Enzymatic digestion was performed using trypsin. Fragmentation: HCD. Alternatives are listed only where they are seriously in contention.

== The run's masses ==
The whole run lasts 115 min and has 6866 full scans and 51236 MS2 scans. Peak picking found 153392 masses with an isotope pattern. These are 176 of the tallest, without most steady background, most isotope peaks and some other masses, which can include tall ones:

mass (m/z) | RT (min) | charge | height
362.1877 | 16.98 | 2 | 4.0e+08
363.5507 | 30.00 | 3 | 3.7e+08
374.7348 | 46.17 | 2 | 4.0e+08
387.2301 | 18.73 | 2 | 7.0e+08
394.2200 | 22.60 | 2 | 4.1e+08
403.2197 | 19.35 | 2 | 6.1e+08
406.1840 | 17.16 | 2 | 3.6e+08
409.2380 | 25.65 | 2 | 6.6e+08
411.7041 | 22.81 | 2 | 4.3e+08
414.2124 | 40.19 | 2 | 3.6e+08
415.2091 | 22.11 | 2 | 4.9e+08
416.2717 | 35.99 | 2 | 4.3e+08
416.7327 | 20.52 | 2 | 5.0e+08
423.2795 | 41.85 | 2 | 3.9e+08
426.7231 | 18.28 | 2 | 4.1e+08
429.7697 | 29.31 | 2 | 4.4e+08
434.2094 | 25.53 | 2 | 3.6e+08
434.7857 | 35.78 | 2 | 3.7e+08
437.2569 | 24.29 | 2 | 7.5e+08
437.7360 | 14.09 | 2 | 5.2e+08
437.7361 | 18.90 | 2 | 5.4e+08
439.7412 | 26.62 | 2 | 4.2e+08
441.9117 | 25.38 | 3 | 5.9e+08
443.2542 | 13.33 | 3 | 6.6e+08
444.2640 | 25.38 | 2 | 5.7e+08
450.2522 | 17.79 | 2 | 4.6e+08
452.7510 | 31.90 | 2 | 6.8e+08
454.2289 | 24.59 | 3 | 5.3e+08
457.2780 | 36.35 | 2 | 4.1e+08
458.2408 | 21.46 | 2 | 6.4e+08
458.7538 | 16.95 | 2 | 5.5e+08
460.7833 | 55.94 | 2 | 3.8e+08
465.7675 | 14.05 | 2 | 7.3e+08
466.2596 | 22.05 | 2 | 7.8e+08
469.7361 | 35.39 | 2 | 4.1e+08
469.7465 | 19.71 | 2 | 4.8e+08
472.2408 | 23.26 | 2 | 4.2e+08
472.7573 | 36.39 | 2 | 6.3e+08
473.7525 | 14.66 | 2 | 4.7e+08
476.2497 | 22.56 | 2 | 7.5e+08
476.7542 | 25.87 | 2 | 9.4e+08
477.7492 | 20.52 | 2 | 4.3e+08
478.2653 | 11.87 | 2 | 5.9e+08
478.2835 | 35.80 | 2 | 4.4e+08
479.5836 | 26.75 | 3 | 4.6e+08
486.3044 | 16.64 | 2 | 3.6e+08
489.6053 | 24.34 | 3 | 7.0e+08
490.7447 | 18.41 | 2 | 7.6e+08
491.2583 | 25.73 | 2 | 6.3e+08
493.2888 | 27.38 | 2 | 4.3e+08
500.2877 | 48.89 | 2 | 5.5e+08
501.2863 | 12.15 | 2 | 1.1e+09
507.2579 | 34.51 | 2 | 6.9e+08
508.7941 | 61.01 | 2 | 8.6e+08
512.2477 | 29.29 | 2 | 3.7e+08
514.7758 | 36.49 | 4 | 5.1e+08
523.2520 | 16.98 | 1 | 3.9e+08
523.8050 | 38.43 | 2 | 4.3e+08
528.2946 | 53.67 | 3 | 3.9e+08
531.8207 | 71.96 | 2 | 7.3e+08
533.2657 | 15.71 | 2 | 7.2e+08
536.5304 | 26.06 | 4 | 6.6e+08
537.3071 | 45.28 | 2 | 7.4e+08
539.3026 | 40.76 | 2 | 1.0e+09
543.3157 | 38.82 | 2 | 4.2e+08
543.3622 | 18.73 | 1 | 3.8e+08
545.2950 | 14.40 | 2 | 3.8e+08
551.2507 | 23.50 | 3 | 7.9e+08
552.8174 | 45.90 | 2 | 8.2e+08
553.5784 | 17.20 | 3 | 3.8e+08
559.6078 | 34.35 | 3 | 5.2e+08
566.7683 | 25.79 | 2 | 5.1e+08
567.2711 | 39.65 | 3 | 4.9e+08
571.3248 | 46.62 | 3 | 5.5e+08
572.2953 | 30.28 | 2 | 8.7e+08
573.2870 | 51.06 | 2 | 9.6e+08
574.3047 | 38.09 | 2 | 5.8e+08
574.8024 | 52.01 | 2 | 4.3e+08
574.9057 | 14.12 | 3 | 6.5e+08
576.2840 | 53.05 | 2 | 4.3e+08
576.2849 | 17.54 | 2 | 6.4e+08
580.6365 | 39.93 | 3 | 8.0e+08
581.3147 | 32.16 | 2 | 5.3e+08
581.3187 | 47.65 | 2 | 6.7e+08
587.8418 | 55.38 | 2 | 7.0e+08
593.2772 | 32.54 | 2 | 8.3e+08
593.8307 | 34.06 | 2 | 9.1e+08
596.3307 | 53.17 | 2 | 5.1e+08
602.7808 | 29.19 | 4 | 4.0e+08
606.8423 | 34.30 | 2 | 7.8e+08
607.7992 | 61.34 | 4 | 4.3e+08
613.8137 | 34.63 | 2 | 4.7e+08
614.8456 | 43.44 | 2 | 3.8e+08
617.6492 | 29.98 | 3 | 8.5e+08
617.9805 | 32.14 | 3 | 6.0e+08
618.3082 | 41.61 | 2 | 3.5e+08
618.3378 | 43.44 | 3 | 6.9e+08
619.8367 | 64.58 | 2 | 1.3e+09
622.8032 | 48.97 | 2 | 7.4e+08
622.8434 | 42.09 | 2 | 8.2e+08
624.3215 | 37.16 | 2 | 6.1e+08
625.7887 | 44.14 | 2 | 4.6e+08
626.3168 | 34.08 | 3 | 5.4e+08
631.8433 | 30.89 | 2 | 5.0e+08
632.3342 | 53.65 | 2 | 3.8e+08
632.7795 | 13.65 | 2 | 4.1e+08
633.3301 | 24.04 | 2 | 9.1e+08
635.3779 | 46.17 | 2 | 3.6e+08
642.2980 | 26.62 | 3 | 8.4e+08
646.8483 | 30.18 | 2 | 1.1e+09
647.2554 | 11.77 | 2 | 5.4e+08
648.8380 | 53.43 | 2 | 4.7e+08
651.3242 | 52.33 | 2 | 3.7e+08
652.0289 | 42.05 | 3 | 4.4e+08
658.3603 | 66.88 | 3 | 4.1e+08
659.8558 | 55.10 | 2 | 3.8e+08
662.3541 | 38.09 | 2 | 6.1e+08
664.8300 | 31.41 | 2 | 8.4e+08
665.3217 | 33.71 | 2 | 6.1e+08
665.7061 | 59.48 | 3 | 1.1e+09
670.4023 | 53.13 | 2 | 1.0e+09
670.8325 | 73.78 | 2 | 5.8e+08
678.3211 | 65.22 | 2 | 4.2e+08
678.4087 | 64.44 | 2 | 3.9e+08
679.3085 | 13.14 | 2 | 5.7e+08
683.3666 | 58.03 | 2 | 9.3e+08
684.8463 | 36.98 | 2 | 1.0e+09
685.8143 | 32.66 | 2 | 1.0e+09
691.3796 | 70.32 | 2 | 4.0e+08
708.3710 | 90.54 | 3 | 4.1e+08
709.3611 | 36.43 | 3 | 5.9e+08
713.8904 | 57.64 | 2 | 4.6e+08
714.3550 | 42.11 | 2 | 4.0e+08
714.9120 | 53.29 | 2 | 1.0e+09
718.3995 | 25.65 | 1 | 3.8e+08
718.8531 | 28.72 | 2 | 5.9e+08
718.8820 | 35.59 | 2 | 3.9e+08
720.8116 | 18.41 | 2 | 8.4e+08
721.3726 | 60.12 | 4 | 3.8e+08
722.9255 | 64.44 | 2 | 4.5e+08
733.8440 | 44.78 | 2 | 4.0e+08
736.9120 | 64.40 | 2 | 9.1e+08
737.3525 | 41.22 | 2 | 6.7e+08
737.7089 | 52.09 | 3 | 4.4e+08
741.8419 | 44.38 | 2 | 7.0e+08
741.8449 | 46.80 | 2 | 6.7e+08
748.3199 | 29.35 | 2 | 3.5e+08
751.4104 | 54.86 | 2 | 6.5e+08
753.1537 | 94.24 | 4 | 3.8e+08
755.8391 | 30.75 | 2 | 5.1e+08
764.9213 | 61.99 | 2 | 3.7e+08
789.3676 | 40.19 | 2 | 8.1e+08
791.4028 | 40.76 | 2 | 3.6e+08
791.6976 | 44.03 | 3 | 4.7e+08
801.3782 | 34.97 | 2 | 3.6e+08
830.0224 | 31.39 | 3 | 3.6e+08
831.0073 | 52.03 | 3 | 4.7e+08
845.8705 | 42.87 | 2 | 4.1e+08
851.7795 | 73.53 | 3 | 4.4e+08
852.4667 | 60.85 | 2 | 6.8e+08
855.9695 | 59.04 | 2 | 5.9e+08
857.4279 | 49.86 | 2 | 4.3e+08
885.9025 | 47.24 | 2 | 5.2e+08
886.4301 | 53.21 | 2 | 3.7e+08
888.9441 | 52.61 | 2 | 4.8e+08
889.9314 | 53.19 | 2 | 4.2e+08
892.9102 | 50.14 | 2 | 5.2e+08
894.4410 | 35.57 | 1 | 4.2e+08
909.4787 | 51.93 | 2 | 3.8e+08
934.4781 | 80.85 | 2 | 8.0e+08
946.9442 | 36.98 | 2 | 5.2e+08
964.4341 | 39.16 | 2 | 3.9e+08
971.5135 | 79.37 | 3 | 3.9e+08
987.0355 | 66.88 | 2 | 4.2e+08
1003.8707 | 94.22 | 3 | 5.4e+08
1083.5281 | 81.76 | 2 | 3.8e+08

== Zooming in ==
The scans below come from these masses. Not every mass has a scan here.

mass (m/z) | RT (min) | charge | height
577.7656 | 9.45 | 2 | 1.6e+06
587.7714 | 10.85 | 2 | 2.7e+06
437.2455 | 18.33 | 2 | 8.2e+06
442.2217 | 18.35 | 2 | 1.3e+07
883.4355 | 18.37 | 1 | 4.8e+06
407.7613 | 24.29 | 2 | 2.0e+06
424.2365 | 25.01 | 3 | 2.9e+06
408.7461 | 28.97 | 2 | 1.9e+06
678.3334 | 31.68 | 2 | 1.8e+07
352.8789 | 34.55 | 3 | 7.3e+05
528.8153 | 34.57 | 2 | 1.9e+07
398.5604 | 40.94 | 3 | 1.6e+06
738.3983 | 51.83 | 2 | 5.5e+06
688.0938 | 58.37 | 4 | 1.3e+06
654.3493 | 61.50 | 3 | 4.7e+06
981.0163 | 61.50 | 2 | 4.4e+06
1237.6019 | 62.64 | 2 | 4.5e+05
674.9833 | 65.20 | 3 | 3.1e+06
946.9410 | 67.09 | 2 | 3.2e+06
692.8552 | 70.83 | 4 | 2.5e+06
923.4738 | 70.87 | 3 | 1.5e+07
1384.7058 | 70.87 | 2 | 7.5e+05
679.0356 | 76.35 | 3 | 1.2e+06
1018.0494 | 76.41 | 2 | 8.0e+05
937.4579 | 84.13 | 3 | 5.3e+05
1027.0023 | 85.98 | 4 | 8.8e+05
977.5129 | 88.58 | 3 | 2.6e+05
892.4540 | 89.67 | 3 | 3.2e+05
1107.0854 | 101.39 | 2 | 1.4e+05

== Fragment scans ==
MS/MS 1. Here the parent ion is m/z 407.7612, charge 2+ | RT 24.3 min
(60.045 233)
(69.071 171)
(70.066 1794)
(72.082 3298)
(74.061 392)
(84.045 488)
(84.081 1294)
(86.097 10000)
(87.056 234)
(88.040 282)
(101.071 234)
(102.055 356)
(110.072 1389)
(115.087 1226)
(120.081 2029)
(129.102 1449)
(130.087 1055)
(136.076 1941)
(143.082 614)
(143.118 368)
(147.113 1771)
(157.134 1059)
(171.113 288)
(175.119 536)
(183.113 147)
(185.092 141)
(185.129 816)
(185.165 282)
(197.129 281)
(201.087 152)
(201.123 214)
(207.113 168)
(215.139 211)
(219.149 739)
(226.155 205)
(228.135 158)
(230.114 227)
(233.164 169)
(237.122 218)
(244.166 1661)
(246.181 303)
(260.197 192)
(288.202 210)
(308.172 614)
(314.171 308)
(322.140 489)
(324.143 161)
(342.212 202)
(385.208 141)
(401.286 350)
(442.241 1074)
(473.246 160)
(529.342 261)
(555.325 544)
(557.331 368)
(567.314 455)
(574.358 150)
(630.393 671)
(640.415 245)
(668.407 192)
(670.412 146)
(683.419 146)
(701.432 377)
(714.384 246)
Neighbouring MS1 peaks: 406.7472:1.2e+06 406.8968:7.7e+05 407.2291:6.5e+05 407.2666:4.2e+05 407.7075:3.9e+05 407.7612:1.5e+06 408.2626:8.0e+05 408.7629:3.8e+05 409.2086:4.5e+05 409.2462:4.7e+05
Peak identities: 175.119 = y1, 288.202 = y2, 401.286 = y3, 529.342 = y4, 630.393 = y5, 701.432 = y6, 185.129 = b2, 683.419 = y6-H2O, 342.212 = y6-H2O 2+, 157.134 = a2, 74.061 = T immonium, 84.045 = Q-NH3 immonium, 86.097 = L/I immonium, 101.071 = Q immonium
What it could be:
#1 LATQILR 99%

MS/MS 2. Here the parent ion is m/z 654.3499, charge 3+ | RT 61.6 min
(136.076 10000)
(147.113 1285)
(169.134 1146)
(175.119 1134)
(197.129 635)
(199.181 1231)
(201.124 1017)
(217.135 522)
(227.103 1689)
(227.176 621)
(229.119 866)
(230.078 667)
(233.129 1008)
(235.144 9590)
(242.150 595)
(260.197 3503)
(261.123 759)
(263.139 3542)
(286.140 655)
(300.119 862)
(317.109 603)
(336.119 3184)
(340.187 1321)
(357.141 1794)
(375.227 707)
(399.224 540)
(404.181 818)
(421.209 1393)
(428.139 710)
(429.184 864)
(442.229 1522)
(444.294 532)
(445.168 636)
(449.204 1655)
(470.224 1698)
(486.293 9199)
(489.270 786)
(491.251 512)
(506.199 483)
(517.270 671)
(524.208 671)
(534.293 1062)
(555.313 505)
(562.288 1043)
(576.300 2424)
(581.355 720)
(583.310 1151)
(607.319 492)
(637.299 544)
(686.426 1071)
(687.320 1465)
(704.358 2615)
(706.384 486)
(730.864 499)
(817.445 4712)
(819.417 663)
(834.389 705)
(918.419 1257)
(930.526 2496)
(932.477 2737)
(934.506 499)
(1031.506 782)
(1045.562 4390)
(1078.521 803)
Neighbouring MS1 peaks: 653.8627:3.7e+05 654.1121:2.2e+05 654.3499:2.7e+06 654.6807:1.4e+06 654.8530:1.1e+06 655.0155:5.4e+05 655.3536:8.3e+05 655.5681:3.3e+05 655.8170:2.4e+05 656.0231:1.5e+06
Peak identities: 147.113 = y1, 260.197 = y2, 375.227 = y3, 489.270 = y4, 576.300 = y5, 704.358 = y6, 817.445 = y7, 930.526 = y8, 336.119 = b3, 449.204 = b4, 562.288 = b5, 918.419 = b9, 1031.506 = b10, 421.209 = a4, 534.293 = a5, 286.140 = internal GDL, 300.119 = internal PSD, 317.109 = internal SND, 357.141 = internal PSDG, 399.224 = internal GDLI, 445.168 = internal QSND, 470.224 = internal PSDGI, 583.310 = internal PSDGII, 136.076 = Y immonium
What it could be:
#1 YGDLIPSDGIIIQSNDLK 99%

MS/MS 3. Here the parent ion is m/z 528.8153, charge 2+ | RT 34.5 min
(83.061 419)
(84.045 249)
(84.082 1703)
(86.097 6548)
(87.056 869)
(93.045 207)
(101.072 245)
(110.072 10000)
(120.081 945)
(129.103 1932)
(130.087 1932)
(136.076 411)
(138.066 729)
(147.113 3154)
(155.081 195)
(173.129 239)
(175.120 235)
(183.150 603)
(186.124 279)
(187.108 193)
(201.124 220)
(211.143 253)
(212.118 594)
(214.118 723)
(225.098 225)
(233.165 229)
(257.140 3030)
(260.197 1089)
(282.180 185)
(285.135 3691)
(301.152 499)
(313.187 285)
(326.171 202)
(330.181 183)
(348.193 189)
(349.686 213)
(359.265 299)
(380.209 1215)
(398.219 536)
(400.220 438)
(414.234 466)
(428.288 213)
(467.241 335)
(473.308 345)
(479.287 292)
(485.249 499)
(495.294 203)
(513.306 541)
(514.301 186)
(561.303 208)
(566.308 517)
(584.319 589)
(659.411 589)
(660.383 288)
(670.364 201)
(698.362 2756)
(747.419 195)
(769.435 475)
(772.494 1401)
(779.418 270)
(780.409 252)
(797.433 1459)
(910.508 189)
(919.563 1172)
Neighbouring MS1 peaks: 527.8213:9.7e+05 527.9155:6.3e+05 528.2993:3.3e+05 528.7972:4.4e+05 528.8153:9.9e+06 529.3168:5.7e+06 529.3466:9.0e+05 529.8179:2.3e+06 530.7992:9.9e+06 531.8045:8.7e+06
Peak identities: 147.113 = y1, 260.197 = y2, 359.265 = y3, 473.308 = y4, 659.411 = y6, 772.494 = y7, 919.563 = y8, 285.135 = b2, 398.219 = b3, 485.249 = b4, 584.319 = b5, 698.362 = b6, 349.686 = b6 2+, 797.433 = b7, 910.508 = b8, 129.103 = y1-H2O, 130.087 = y1-NH3, 380.209 = b3-H2O, 467.241 = b4-H2O, 566.308 = b5-H2O, 779.418 = b7-H2O, 780.409 = b7-NH3, 257.140 = a2, 670.364 = a6, 769.435 = a7, 173.129 = internal LS-CO, 186.124 = internal VN-CO, 187.108 = internal SV, 201.124 = internal LS, 214.118 = internal VN, 301.152 = internal SVN, 313.187 = internal VNV, 330.181 = internal FLS-H2O, 348.193 = internal FLS, 400.220 = internal SVNV, 414.234 = internal LSVN, 84.082 = K-NH3 immonium, 86.097 = L/I immonium, 87.056 = N immonium, 110.072 = H immonium, 120.081 = F immonium
What it could be:
#1 HFLSVNVIK 99%

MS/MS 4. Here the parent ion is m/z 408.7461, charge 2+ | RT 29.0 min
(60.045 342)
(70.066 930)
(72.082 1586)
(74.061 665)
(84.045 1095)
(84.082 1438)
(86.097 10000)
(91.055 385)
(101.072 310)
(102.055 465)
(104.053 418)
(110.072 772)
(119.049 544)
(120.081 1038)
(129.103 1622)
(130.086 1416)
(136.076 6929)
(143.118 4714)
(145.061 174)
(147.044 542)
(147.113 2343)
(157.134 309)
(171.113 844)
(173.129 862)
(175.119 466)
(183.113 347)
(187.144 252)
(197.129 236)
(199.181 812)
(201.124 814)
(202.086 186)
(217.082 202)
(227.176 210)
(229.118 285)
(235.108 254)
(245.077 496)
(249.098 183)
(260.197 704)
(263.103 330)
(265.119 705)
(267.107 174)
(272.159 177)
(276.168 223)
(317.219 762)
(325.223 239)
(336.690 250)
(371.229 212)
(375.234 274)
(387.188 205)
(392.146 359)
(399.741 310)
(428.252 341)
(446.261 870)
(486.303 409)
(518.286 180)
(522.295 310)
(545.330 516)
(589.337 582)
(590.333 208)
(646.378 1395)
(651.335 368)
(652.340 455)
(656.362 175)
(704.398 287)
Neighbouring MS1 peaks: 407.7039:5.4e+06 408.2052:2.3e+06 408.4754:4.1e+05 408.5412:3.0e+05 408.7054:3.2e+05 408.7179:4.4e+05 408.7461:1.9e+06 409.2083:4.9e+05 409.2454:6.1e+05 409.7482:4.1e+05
Peak identities: 147.113 = y1, 260.197 = y2, 317.219 = y3, 446.261 = y4, 545.330 = y5, 646.378 = y6, 171.113 = b2, 272.159 = b3, 371.229 = b4, 129.103 = y1-H2O, 130.086 = y1-NH3, 428.252 = y4-H2O, 143.118 = a2, 399.741 = p-H2O 2+, 173.129 = internal TV-CO, 183.113 = internal TV-H2O, 201.124 = internal TV, 229.118 = internal VE, 387.188 = internal TVEG, 72.082 = V immonium, 74.061 = T immonium, 84.045 = E-H2O immonium, 84.082 = K-NH3 immonium, 86.097 = L/I immonium, 102.055 = E immonium
What it could be:
#1 GLTVEGLK 99%

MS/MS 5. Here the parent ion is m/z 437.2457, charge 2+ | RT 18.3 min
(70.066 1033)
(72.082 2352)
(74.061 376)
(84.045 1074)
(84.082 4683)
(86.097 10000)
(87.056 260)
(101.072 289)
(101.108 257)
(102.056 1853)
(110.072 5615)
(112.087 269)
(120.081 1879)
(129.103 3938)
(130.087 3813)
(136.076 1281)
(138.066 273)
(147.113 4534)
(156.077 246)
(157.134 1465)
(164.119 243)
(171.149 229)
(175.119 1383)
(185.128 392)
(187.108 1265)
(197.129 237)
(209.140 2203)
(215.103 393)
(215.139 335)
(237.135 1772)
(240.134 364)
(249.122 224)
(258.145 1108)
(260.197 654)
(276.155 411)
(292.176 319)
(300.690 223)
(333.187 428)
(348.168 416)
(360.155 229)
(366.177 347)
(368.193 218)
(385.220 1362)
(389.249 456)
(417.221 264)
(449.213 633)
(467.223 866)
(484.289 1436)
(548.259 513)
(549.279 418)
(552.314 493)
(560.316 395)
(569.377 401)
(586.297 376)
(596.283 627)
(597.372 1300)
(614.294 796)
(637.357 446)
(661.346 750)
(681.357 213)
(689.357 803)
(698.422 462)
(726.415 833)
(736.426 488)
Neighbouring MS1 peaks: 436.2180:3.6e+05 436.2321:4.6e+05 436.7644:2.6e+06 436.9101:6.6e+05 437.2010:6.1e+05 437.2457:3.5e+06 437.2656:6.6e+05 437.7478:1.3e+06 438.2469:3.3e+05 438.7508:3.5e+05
Peak identities: 147.113 = y1, 260.197 = y2, 637.357 = y5, 736.426 = y6, 237.135 = b2, 366.177 = b3, 467.223 = b4, 614.294 = b5, 129.103 = y1-H2O, 130.087 = y1-NH3, 348.168 = b3-H2O, 449.213 = b4-H2O, 596.283 = b5-H2O, 209.140 = a2, 586.297 = a5, 249.122 = internal TF, 72.082 = V immonium, 74.061 = T immonium, 84.045 = E-H2O immonium, 84.082 = K-NH3 immonium, 86.097 = L/I immonium, 101.108 = K immonium, 102.056 = E immonium, 110.072 = H immonium, 120.081 = F immonium
What it could be:
#1 HVETFLK 99%

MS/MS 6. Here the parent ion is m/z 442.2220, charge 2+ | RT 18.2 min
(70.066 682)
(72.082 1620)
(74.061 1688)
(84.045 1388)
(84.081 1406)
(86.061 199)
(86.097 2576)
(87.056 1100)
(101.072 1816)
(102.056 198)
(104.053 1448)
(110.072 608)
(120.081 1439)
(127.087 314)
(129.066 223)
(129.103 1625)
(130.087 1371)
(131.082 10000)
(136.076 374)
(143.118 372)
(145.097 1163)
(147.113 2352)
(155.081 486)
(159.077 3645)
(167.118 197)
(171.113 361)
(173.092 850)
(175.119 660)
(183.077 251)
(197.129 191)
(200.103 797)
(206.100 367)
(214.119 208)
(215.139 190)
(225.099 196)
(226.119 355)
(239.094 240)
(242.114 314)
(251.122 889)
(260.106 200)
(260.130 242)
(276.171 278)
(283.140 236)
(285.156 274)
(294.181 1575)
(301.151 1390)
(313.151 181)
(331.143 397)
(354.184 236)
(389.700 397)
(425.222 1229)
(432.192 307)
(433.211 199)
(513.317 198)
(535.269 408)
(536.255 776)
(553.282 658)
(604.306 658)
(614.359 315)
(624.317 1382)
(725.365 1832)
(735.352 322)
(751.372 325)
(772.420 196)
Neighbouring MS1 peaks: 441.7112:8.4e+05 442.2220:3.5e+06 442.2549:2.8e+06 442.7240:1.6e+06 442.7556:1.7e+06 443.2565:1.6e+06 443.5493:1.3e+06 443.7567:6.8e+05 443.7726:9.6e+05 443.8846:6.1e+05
Peak identities: 147.113 = y1, 294.181 = y2, 425.222 = y3, 553.282 = y4, 624.317 = y5, 725.365 = y6, 159.077 = b2, 129.103 = y1-H2O, 130.087 = y1-NH3, 276.171 = y2-H2O, 535.269 = y4-H2O, 536.255 = y4-NH3, 354.184 = y6-H2O 2+, 389.700 = y7-H2O 2+, 242.114 = b3-H2O, 313.151 = b4-H2O, 131.082 = a2, 145.097 = internal AT-CO, 155.081 = internal AT-H2O, 173.092 = internal AT, 200.103 = internal AQ, 260.106 = internal QM, 283.140 = internal TAQ-H2O, 301.151 = internal TAQ, 331.143 = internal AQM, 432.192 = internal TAQM, 74.061 = T immonium, 84.045 = Q-NH3 immonium, 84.081 = K-NH3 immonium, 101.072 = Q immonium, 104.053 = M immonium, 120.081 = F immonium
What it could be:
#1 SATAQMFK 99%

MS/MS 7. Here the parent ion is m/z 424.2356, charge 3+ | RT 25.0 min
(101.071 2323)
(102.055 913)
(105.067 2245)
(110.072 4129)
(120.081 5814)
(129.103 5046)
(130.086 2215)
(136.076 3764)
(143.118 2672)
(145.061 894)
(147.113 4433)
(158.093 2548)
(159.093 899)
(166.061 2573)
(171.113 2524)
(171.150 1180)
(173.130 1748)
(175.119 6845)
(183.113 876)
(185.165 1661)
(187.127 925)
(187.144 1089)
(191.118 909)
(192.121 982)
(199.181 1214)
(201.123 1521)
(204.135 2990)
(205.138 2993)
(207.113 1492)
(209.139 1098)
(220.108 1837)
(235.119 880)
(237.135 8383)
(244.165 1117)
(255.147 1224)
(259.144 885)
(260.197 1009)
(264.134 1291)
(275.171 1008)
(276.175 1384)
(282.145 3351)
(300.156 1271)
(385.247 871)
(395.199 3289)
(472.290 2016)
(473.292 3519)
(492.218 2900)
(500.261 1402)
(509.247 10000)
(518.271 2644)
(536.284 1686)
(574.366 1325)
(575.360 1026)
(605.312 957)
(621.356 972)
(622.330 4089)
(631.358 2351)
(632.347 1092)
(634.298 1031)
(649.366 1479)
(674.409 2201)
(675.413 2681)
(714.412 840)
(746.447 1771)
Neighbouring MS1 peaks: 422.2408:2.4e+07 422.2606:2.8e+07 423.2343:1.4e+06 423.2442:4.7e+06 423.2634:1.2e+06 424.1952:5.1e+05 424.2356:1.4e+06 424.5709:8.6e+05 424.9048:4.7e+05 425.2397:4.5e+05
Peak identities: 175.119 = y1, 509.247 = y4, 622.330 = y5, 237.135 = b2, 536.284 = b5, 649.366 = b6, 158.093 = y1-NH3, 492.218 = y4-NH3, 518.271 = b5-H2O, 631.358 = b6-H2O, 209.139 = a2, 282.145 = internal PTT-H2O, 300.156 = internal PTT, 110.072 = H immonium, 136.076 = Y immonium
What it could be:
#1 VHPTTIINGYR 99%

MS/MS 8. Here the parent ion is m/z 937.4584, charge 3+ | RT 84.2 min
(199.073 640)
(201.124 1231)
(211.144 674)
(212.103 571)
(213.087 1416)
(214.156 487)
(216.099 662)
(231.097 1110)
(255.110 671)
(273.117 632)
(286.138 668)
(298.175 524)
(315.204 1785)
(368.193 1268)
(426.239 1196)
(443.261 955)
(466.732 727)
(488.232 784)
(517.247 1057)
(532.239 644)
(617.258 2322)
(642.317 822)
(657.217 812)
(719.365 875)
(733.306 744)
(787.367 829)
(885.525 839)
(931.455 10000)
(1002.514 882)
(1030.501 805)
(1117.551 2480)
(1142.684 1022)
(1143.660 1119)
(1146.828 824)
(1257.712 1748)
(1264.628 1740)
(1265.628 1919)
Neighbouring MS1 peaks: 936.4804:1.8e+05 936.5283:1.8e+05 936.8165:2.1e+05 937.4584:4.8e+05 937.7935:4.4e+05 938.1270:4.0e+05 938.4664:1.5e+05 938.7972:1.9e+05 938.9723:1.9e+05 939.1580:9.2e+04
Peak identities: 315.204 = y3, 443.261 = y4, 719.365 = y6, 931.455 = y8, 1030.501 = y9, 1117.551 = y10, 1264.628 = y11, 273.117 = b3, 517.247 = b5, 733.306 = b7, 201.124 = y2-NH3, 298.175 = y3-NH3, 426.239 = y4-NH3, 255.110 = b3-H2O, 368.193 = b4-H2O, 213.087 = internal PD, 216.099 = internal QS, 231.097 = internal TE, 617.258 = internal PDFEQ, 1265.628 = y11 13C
What it could be:
#1 GQSLMSESINGVTEIFSVPDFEQPAK 90%

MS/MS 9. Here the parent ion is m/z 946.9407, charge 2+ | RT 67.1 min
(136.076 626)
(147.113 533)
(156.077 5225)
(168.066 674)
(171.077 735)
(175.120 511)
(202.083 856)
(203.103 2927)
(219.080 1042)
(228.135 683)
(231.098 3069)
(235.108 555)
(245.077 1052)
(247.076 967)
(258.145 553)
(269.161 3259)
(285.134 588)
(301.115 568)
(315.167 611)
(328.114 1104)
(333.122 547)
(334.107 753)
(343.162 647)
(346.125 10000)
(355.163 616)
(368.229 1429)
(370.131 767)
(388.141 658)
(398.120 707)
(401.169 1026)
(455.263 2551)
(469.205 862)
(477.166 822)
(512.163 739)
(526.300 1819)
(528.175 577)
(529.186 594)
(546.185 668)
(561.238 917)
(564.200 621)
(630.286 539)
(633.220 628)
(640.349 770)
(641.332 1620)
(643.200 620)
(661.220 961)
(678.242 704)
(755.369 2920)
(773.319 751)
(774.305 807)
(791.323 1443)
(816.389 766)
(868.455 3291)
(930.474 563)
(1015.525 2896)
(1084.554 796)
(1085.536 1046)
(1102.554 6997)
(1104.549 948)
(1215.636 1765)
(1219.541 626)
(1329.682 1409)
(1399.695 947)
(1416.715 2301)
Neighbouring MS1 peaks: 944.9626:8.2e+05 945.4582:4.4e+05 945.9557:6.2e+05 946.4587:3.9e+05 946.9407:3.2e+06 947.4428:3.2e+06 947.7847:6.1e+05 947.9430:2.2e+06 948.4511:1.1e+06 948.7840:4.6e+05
Peak identities: 156.077 = y1, 269.161 = y2, 368.229 = y3, 455.263 = y4, 526.300 = y5, 641.332 = y6, 755.369 = y7, 868.455 = y8, 1015.525 = y9, 1102.554 = y10, 1215.636 = y11, 1329.682 = y12, 1416.715 = y13, 231.098 = b2, 346.125 = b3, 477.166 = b4, 564.200 = b5, 678.242 = b6, 791.323 = b7, 1084.554 = y10-H2O, 1085.536 = y10-NH3, 1399.695 = y13-NH3, 328.114 = b3-H2O, 546.185 = b5-H2O, 661.220 = b6-NH3, 773.319 = b7-H2O, 774.305 = b7-NH3, 203.103 = a2, 202.083 = internal SN, 219.080 = internal MS, 228.135 = internal NL, 235.108 = internal SF, 245.077 = internal ED, 247.076 = internal DM, 258.145 = internal ASV, 301.115 = internal NDA, 315.167 = internal SNL, 333.122 = internal MSN, 334.107 = internal DMS, 343.162 = internal LND
What it could be:
#1 TEDMSNLSFLNDASVLH 99%

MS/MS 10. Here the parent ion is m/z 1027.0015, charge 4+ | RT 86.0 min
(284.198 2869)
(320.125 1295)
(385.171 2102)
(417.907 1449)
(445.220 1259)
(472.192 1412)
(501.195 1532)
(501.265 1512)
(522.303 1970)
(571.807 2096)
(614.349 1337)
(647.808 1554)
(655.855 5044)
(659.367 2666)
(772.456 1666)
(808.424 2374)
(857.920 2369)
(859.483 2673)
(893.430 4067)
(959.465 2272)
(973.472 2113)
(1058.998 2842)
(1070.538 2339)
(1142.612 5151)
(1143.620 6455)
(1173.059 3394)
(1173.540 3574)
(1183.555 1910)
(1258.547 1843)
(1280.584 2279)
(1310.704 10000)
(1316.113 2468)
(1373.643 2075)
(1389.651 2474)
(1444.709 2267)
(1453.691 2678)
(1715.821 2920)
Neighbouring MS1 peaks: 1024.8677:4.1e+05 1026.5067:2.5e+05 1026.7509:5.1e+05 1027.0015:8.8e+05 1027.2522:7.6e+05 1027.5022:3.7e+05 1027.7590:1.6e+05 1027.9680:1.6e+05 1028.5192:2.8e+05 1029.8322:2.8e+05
Peak identities: 522.303 = y4, 659.367 = y5, 772.456 = y6, 859.483 = y7, 1142.612 = y9, 571.807 = y9 2+, 1310.704 = y11, 655.855 = y11 2+, 857.920 = y15 2+, 893.430 = y16 2+, 1058.998 = y19 2+, 1173.540 = y21 2+, 1316.113 = y24 2+, 1389.651 = y25 2+, 1453.691 = y26 2+, 284.198 = b3, 1070.538 = b11, 808.424 = b9-H2O, 320.125 = internal FDG, 385.171 = internal APSE, 1143.620 = y9 13C
What it could be:
#1 IIGAPSEASIMQQFDGITQAQ[+0.9840]MASSDDPAPWSLHSFIR as its M+1 isotope 50%
#2 IIGAPSEASIMQQFDGITQAQMASSDDPAPWSLHSFIR as its M+2 isotope 30%
#3 IIGAPSEASIMQQFDGITQ[+0.9840]AQMASSDDPAPWSLHSFIR as its M+1 isotope 5%
The 1 Da shift has two readings: isotope or deamidation.

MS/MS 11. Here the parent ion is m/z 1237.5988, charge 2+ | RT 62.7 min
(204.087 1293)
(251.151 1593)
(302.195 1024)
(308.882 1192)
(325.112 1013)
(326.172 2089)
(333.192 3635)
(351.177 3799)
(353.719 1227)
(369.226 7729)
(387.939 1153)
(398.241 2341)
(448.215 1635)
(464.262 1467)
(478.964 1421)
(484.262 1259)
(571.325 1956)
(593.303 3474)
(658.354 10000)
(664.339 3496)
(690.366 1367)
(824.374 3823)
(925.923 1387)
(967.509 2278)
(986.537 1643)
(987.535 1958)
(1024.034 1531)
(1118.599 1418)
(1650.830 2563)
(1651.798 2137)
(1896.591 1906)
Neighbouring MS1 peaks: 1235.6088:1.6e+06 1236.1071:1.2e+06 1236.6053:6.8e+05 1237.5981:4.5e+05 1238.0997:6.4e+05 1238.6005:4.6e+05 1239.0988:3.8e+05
Peak identities: 333.192 = y2, 448.215 = y3, 658.354 = y5, 986.537 = y9, 1650.830 = y15, 351.177 = b3, 464.262 = b4, 593.303 = b5, 664.339 = b6, 824.374 = b7, 251.151 = internal HL, 326.172 = internal PLD, 987.535 = y9 13C
What it could be:
#1 NVHLEAC[+57.0215]PYSSVMTGAVPLDWK 90%

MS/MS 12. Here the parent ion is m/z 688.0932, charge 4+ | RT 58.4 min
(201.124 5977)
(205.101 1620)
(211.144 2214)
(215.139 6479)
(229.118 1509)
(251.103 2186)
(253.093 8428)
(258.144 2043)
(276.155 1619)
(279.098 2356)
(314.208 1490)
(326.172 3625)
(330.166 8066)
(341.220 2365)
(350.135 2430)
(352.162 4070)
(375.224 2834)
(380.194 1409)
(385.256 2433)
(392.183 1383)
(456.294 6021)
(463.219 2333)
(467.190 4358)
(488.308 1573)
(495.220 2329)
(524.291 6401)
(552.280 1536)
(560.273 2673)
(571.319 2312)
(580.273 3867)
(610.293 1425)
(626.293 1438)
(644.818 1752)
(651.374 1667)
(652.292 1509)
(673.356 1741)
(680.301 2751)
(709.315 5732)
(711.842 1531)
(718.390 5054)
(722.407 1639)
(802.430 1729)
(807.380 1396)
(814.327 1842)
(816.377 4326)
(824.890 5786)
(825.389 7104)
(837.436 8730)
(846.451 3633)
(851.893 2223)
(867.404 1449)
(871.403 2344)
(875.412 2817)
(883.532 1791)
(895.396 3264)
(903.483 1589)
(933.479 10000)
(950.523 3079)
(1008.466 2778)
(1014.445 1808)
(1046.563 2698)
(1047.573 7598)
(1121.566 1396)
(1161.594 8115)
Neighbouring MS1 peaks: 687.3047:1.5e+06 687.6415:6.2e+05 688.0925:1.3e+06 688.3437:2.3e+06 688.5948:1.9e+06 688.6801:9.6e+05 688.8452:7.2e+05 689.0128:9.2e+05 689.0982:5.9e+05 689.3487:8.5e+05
Peak identities: 276.155 = y2, 375.224 = y3, 488.308 = y4, 651.374 = y5, 722.407 = y6, 837.436 = y7, 950.523 = y8, 1047.573 = y9, 524.291 = y9 2+, 253.093 = b2, 352.162 = b3, 467.190 = b4, 580.273 = b5, 709.315 = b6, 895.396 = b7, 644.818 = b11 2+, 816.377 = b15 2+, 851.893 = b16 2+, 258.144 = y2-H2O, 552.280 = a5, 867.404 = a7, 201.124 = internal DL-CO, 211.144 = internal PI, 229.118 = internal DL, 326.172 = internal PID, 350.135 = internal DAY, 380.194 = internal PPAN, 463.219 = internal IDAY, 495.220 = internal PPAND, 560.273 = internal PIDAY, 673.356 = internal PIDAYI
What it could be:
#1 DHVDLEWKPPANDGGAPIDAYIVEK 99%

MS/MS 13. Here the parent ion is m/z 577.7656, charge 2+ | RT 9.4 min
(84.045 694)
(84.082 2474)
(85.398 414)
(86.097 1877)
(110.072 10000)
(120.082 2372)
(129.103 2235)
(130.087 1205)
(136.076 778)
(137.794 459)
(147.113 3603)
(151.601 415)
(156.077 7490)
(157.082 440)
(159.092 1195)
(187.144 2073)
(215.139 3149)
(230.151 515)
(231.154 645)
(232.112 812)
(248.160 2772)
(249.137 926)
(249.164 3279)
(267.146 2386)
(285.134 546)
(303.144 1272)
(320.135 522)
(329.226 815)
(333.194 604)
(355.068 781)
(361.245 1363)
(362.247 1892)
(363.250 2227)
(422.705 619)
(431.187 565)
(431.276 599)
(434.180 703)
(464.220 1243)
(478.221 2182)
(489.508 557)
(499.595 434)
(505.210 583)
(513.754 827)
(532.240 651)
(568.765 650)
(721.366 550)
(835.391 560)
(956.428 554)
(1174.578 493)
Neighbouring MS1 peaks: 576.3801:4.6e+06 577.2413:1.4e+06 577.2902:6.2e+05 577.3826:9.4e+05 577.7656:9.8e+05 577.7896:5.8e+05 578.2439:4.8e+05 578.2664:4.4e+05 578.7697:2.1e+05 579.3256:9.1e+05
Peak identities: 147.113 = y1, 333.194 = y2, 721.366 = y6, 835.391 = y7, 320.135 = b3, 434.180 = b4, 505.210 = b5, 129.103 = y1-H2O, 130.087 = y1-NH3, 478.221 = y8-NH3 2+, 84.045 = a1, 568.765 = p-H2O 2+, 84.082 = K-NH3 immonium, 110.072 = H immonium, 159.092 = W immonium
What it could be:
#1 [-17.0265]-QAHNASETWK 99%

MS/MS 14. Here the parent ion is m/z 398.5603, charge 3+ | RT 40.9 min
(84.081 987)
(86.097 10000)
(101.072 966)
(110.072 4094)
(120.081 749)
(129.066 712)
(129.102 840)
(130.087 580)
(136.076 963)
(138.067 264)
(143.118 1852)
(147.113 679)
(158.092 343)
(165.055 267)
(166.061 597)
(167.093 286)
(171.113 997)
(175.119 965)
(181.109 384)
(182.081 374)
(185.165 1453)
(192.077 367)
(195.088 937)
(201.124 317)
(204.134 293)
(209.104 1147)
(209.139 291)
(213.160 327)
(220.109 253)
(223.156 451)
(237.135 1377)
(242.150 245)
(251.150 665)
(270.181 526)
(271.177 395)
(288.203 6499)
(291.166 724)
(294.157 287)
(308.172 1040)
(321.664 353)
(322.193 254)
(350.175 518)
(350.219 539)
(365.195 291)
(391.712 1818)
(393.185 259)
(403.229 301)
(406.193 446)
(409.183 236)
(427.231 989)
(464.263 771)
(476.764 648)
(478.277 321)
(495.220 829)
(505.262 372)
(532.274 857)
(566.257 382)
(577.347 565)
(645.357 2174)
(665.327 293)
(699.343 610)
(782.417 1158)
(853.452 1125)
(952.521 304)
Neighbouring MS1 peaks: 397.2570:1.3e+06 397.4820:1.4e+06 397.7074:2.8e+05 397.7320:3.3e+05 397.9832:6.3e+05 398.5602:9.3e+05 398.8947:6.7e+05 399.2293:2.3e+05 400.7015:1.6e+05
Peak identities: 175.119 = y1, 288.203 = y2, 403.229 = y3, 532.274 = y4, 645.357 = y5, 782.417 = y6, 391.712 = y6 2+, 853.452 = y7, 427.231 = y7 2+, 952.521 = y8, 476.764 = y8 2+, 129.066 = b2, 242.150 = b3, 158.092 = y1-NH3, 271.177 = y2-NH3, 101.072 = a2, 143.118 = internal GI-CO, 171.113 = internal GI, 181.109 = internal AH-CO, 185.165 = internal IV-CO, 209.104 = internal AH, 213.160 = internal IV, 223.156 = internal HL-CO, 251.150 = internal HL, 270.181 = internal GIV, 308.172 = internal VAH, 495.220 = internal HLED, 86.097 = L/I immonium, 110.072 = H immonium
What it could be:
#1 AGIVAHLEDLR 99%

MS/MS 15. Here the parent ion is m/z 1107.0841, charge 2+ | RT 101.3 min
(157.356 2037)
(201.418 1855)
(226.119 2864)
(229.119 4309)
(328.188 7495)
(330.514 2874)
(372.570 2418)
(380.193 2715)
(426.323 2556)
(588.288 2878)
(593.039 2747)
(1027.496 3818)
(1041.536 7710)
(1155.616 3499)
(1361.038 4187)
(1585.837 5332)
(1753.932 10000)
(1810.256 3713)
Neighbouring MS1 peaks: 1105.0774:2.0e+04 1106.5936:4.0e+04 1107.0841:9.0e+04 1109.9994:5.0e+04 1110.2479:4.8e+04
Peak identities: 1041.536 = y8, 1585.837 = y13, 1753.932 = y15, 229.119 = b2, 328.188 = b3, 226.119 = internal PAG
What it could be:
#1 IDVMPAGFINIFLNTDYLR as its M+1 isotope 90%

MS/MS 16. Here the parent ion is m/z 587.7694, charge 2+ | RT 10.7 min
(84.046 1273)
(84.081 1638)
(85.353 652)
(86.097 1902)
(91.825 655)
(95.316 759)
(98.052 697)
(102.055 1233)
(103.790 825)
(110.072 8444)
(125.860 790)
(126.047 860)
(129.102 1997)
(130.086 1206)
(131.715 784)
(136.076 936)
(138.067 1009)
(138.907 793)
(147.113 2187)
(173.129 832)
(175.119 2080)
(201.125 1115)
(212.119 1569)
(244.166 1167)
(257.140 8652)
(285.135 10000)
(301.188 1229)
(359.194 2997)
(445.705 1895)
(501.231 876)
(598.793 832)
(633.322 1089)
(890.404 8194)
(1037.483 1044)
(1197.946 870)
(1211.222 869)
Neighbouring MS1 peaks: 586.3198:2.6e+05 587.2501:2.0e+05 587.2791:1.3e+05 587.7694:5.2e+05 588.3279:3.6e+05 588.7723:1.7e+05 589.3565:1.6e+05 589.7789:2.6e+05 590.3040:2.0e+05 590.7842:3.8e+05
Peak identities: 147.113 = y1, 244.166 = y2, 301.188 = y3, 633.322 = y7, 890.404 = y9, 445.705 = y9 2+, 1037.483 = y10, 285.135 = b2, 129.102 = y1-H2O, 130.086 = y1-NH3, 257.140 = a2, 84.081 = K-NH3 immonium, 110.072 = H immonium
What it could be:
#1 HFPC[+57.0215]SASSGPK 99%

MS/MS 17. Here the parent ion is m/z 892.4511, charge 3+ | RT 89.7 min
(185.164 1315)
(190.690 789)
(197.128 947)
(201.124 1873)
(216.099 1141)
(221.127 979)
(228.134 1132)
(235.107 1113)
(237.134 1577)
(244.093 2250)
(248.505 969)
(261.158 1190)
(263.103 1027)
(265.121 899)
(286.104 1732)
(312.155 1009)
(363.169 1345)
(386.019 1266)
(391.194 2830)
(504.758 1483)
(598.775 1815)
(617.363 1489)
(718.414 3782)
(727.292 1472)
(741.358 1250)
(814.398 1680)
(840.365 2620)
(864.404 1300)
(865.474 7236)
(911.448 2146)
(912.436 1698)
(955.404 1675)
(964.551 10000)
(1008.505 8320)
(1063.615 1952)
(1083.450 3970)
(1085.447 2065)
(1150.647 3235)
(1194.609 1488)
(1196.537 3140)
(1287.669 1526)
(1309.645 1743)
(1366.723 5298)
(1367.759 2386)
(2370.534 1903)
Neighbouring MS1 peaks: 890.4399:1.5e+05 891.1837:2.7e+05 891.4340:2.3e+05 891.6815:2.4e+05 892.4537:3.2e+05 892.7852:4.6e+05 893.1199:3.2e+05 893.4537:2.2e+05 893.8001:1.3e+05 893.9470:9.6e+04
Peak identities: 391.194 = y3, 617.363 = y5, 718.414 = y6, 865.474 = y7, 964.551 = y8, 1063.615 = y9, 1150.647 = y10, 1366.723 = y12, 237.134 = b2, 727.292 = b6, 840.365 = b7, 955.404 = b8, 1083.450 = b9, 1196.537 = b10, 598.775 = b10 2+, 1309.645 = b11, 201.124 = internal LS, 216.099 = internal QS, 244.093 = internal DQ
What it could be:
#1 VHC[+57.0215]QSDIDQLLSESVVFTLLSER 99%

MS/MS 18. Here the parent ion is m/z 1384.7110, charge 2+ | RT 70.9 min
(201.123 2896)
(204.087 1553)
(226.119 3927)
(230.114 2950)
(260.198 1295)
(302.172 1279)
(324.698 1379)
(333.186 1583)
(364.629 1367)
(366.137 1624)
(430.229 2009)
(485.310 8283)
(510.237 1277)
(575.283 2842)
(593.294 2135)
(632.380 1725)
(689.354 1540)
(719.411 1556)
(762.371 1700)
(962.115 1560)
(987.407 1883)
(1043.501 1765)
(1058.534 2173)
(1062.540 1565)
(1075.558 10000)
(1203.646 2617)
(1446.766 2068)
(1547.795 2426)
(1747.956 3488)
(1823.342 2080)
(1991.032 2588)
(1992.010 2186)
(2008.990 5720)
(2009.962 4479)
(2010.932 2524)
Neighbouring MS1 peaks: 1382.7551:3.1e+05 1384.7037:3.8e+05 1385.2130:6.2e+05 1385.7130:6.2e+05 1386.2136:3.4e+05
Peak identities: 260.198 = y2, 485.310 = y4, 632.380 = y5, 719.411 = y6, 1075.558 = y9, 1203.646 = y10, 201.123 = b2, 302.172 = b3, 430.229 = b4, 593.294 = b5, 1058.534 = y9-NH3, 575.283 = b5-H2O, 226.119 = internal PQ, 230.114 = internal TQ
What it could be:
#1 TVTQYWNESLTELKPQMSFPQLK 90%

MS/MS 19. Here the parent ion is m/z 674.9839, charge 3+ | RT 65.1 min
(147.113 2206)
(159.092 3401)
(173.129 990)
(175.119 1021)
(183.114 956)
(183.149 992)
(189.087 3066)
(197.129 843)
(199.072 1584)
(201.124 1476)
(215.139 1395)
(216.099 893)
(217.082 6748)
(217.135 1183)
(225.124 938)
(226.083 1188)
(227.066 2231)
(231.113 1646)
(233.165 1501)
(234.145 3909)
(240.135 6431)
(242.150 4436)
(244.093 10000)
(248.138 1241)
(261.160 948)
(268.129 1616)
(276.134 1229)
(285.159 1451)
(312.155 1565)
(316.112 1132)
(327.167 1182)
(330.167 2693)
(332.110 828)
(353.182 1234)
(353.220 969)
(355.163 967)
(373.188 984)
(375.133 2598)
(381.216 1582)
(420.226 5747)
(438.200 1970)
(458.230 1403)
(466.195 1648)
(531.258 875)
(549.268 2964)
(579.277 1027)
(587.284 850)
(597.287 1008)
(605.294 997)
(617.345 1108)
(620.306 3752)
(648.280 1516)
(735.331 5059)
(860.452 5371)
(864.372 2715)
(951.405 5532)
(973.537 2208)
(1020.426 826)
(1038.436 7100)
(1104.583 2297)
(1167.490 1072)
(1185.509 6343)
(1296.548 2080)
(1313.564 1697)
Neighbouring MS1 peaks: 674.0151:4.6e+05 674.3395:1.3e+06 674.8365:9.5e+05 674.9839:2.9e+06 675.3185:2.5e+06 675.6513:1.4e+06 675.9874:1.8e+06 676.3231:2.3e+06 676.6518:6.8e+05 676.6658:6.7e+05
Peak identities: 147.113 = y1, 234.145 = y2, 420.226 = y3, 549.268 = y4, 620.306 = y5, 735.331 = y6, 864.372 = y7, 951.405 = y8, 1038.436 = y9, 1185.509 = y10, 1313.564 = y11, 268.129 = b3, 381.216 = b4, 597.287 = b6, 531.258 = y4-H2O, 1020.426 = y9-H2O, 1167.490 = y10-H2O, 1296.548 = y11-NH3, 648.280 = y11-H2O 2+, 579.277 = b6-H2O, 240.135 = a3, 353.220 = a4, 173.129 = internal IS-CO, 183.114 = internal IS-H2O, 189.087 = internal SE-CO, 199.072 = internal SE-H2O, 201.124 = internal IS, 217.082 = internal SE, 242.150 = internal IQ, 248.138 = internal QF-CO, 276.134 = internal QF, 312.155 = internal ISE-H2O, 316.112 = internal EDA, 330.167 = internal ISE, 332.110 = internal SED, 159.092 = W immonium
What it could be:
#1 N[-17.0265]GLISEIQFSSEDAEWSK 65%

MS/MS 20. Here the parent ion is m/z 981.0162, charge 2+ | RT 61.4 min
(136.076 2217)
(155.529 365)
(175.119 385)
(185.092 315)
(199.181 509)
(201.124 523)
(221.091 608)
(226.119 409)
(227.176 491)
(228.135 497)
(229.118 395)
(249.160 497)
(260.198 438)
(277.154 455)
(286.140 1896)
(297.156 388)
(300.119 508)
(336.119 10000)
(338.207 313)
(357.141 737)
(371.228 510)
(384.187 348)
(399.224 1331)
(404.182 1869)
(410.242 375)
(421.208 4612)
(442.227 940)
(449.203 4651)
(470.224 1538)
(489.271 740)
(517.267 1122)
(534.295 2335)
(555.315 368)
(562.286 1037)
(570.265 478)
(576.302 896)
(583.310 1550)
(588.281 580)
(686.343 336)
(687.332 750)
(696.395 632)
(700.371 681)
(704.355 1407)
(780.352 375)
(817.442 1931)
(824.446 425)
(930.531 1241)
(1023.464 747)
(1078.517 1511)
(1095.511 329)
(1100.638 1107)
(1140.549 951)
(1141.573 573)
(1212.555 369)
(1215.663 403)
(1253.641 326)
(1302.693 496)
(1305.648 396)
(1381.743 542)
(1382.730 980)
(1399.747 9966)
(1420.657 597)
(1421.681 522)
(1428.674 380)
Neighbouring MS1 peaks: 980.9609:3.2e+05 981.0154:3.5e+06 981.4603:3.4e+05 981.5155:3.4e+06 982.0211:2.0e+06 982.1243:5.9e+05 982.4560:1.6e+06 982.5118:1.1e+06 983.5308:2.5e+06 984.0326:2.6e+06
Same neutral mass as scan 2, in a different charge state and at about the same time. Shared peaks include scan 2's b4, b5, y2, y4, y5, y6, y7 and y8.
Peak identities: 260.198 = y2, 489.271 = y4, 576.302 = y5, 704.355 = y6, 817.442 = y7, 930.531 = y8, 1100.638 = y10, 1215.663 = y11, 1302.693 = y12, 1399.747 = y13, 700.371 = y13 2+, 221.091 = b2, 336.119 = b3, 449.203 = b4, 562.286 = b5, 686.343 = y6-H2O, 687.332 = y6-NH3, 1381.743 = y13-H2O, 1382.730 = y13-NH3, 421.208 = a4, 534.295 = a5, 185.092 = internal PS, 199.181 = internal LI-CO, 201.124 = internal DL-CO, 227.176 = internal LI, 229.118 = internal DL, 286.140 = internal GDL, 300.119 = internal PSD, 357.141 = internal PSDG, 399.224 = internal GDLI, 470.224 = internal PSDGI, 583.310 = internal PSDGII, 136.076 = Y immonium
What it could be:
#1 YGDLIPSDGIIIQSNDLK 99%

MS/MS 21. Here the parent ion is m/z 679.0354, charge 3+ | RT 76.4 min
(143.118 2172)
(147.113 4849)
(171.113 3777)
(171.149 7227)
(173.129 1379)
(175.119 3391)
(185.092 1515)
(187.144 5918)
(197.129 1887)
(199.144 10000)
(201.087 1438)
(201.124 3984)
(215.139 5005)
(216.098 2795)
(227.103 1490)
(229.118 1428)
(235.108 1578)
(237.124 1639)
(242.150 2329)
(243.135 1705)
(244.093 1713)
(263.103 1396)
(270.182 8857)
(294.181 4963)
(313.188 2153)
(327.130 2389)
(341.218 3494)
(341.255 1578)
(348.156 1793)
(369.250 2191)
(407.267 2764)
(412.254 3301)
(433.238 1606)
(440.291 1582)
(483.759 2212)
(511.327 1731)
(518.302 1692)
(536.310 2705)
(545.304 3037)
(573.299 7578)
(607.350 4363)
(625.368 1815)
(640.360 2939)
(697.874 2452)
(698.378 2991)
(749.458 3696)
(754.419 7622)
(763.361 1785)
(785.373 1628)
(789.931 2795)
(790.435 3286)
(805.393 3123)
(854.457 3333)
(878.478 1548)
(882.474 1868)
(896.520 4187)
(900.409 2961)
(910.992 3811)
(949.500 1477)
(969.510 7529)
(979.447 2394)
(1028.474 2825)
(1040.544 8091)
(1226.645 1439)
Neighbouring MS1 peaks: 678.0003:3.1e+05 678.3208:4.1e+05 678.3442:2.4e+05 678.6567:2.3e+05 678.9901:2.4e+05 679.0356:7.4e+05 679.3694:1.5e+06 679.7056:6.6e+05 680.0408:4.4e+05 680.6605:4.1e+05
Peak identities: 147.113 = y1, 294.181 = y2, 407.267 = y3, 536.310 = y4, 607.350 = y5, 754.419 = y6, 882.474 = y7, 969.510 = y8, 1040.544 = y9, 1226.645 = y11, 199.144 = b2, 270.182 = b3, 369.250 = b4, 440.291 = b5, 511.327 = b6, 625.368 = b8, 518.302 = y4-H2O, 878.478 = b11-H2O, 171.149 = a2, 341.255 = a4, 143.118 = internal VA-CO, 171.113 = internal VA, 185.092 = internal PS, 201.087 = internal AE, 215.139 = internal EI-CO, 216.098 = internal SQ, 242.150 = internal AVA, 243.135 = internal EI, 313.188 = internal AVAA, 341.218 = internal VAVA, 348.156 = internal FAE
What it could be:
#1 VVAVAAGGPSSVASQFAEIFK 99%

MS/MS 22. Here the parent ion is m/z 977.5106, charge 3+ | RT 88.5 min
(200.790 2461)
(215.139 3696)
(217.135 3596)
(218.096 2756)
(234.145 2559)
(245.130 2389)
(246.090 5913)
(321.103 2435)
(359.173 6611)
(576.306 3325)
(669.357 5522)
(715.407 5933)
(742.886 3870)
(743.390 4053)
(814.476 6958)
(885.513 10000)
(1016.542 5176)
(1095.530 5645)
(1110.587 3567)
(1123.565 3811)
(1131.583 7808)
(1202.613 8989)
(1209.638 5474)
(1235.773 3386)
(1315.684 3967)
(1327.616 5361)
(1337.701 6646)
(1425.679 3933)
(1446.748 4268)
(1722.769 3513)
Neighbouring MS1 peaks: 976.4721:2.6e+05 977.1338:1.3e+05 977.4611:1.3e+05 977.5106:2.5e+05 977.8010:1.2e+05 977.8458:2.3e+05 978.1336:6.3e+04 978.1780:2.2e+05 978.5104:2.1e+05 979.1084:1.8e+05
Peak identities: 715.407 = y6, 814.476 = y7, 885.513 = y8, 1016.542 = y9, 1131.583 = y10, 1202.613 = y11, 1315.684 = y12, 1446.748 = y13, 1110.587 = b11, 1209.638 = b12, 1337.701 = b13, 669.357 = b13 2+, 742.886 = b14 2+, 359.173 = b4-H2O, 217.135 = internal ML-CO, 245.130 = internal ML, 743.390 = b14 2+ 13C
What it could be:
#1 AFGTVIANHQAVQFMLADMAVNLELAR 90%

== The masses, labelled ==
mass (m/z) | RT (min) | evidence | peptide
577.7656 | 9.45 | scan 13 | [-17.0265]-QAHNASETWK
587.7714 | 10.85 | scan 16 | HFPC[+57.0215]SASSGPK
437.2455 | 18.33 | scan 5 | HVETFLK
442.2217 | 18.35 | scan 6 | SATAQMFK
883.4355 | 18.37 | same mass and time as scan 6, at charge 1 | SATAQMFK
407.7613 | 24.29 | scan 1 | LATQILR
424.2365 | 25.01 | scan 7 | VHPTTIINGYR
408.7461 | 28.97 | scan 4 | GLTVEGLK
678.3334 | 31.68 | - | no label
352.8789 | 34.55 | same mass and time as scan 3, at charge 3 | HFLSVNVIK
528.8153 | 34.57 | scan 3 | HFLSVNVIK
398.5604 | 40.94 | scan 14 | AGIVAHLEDLR
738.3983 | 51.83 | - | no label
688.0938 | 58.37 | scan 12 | DHVDLEWKPPANDGGAPIDAYIVEK
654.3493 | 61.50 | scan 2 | YGDLIPSDGIIIQSNDLK
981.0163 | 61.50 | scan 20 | YGDLIPSDGIIIQSNDLK
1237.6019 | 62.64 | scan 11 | NVHLEAC[+57.0215]PYSSVMTGAVPLDWK
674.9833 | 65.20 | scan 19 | N[-17.0265]GLISEIQFSSEDAEWSK (uncertain)
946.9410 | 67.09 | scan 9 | TEDMSNLSFLNDASVLH
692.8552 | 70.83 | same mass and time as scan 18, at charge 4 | TVTQYWNESLTELKPQMSFPQLK
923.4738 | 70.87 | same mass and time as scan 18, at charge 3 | TVTQYWNESLTELKPQMSFPQLK
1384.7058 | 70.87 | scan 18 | TVTQYWNESLTELKPQMSFPQLK
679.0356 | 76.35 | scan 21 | VVAVAAGGPSSVASQFAEIFK
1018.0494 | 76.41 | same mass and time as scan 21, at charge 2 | VVAVAAGGPSSVASQFAEIFK
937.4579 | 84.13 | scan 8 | GQSLMSESINGVTEIFSVPDFEQPAK
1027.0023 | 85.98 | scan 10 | IIGAPSEASIMQQFDGITQAQ[+0.9840]MASSDDPAPWSLHSFIR as its M+1 isotope (uncertain)
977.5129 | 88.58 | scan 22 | AFGTVIANHQAVQFMLADMAVNLELAR
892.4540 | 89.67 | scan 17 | VHC[+57.0215]QSDIDQLLSESVVFTLLSER
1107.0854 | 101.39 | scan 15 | IDVMPAGFINIFLNTDYLR as its M+1 isotope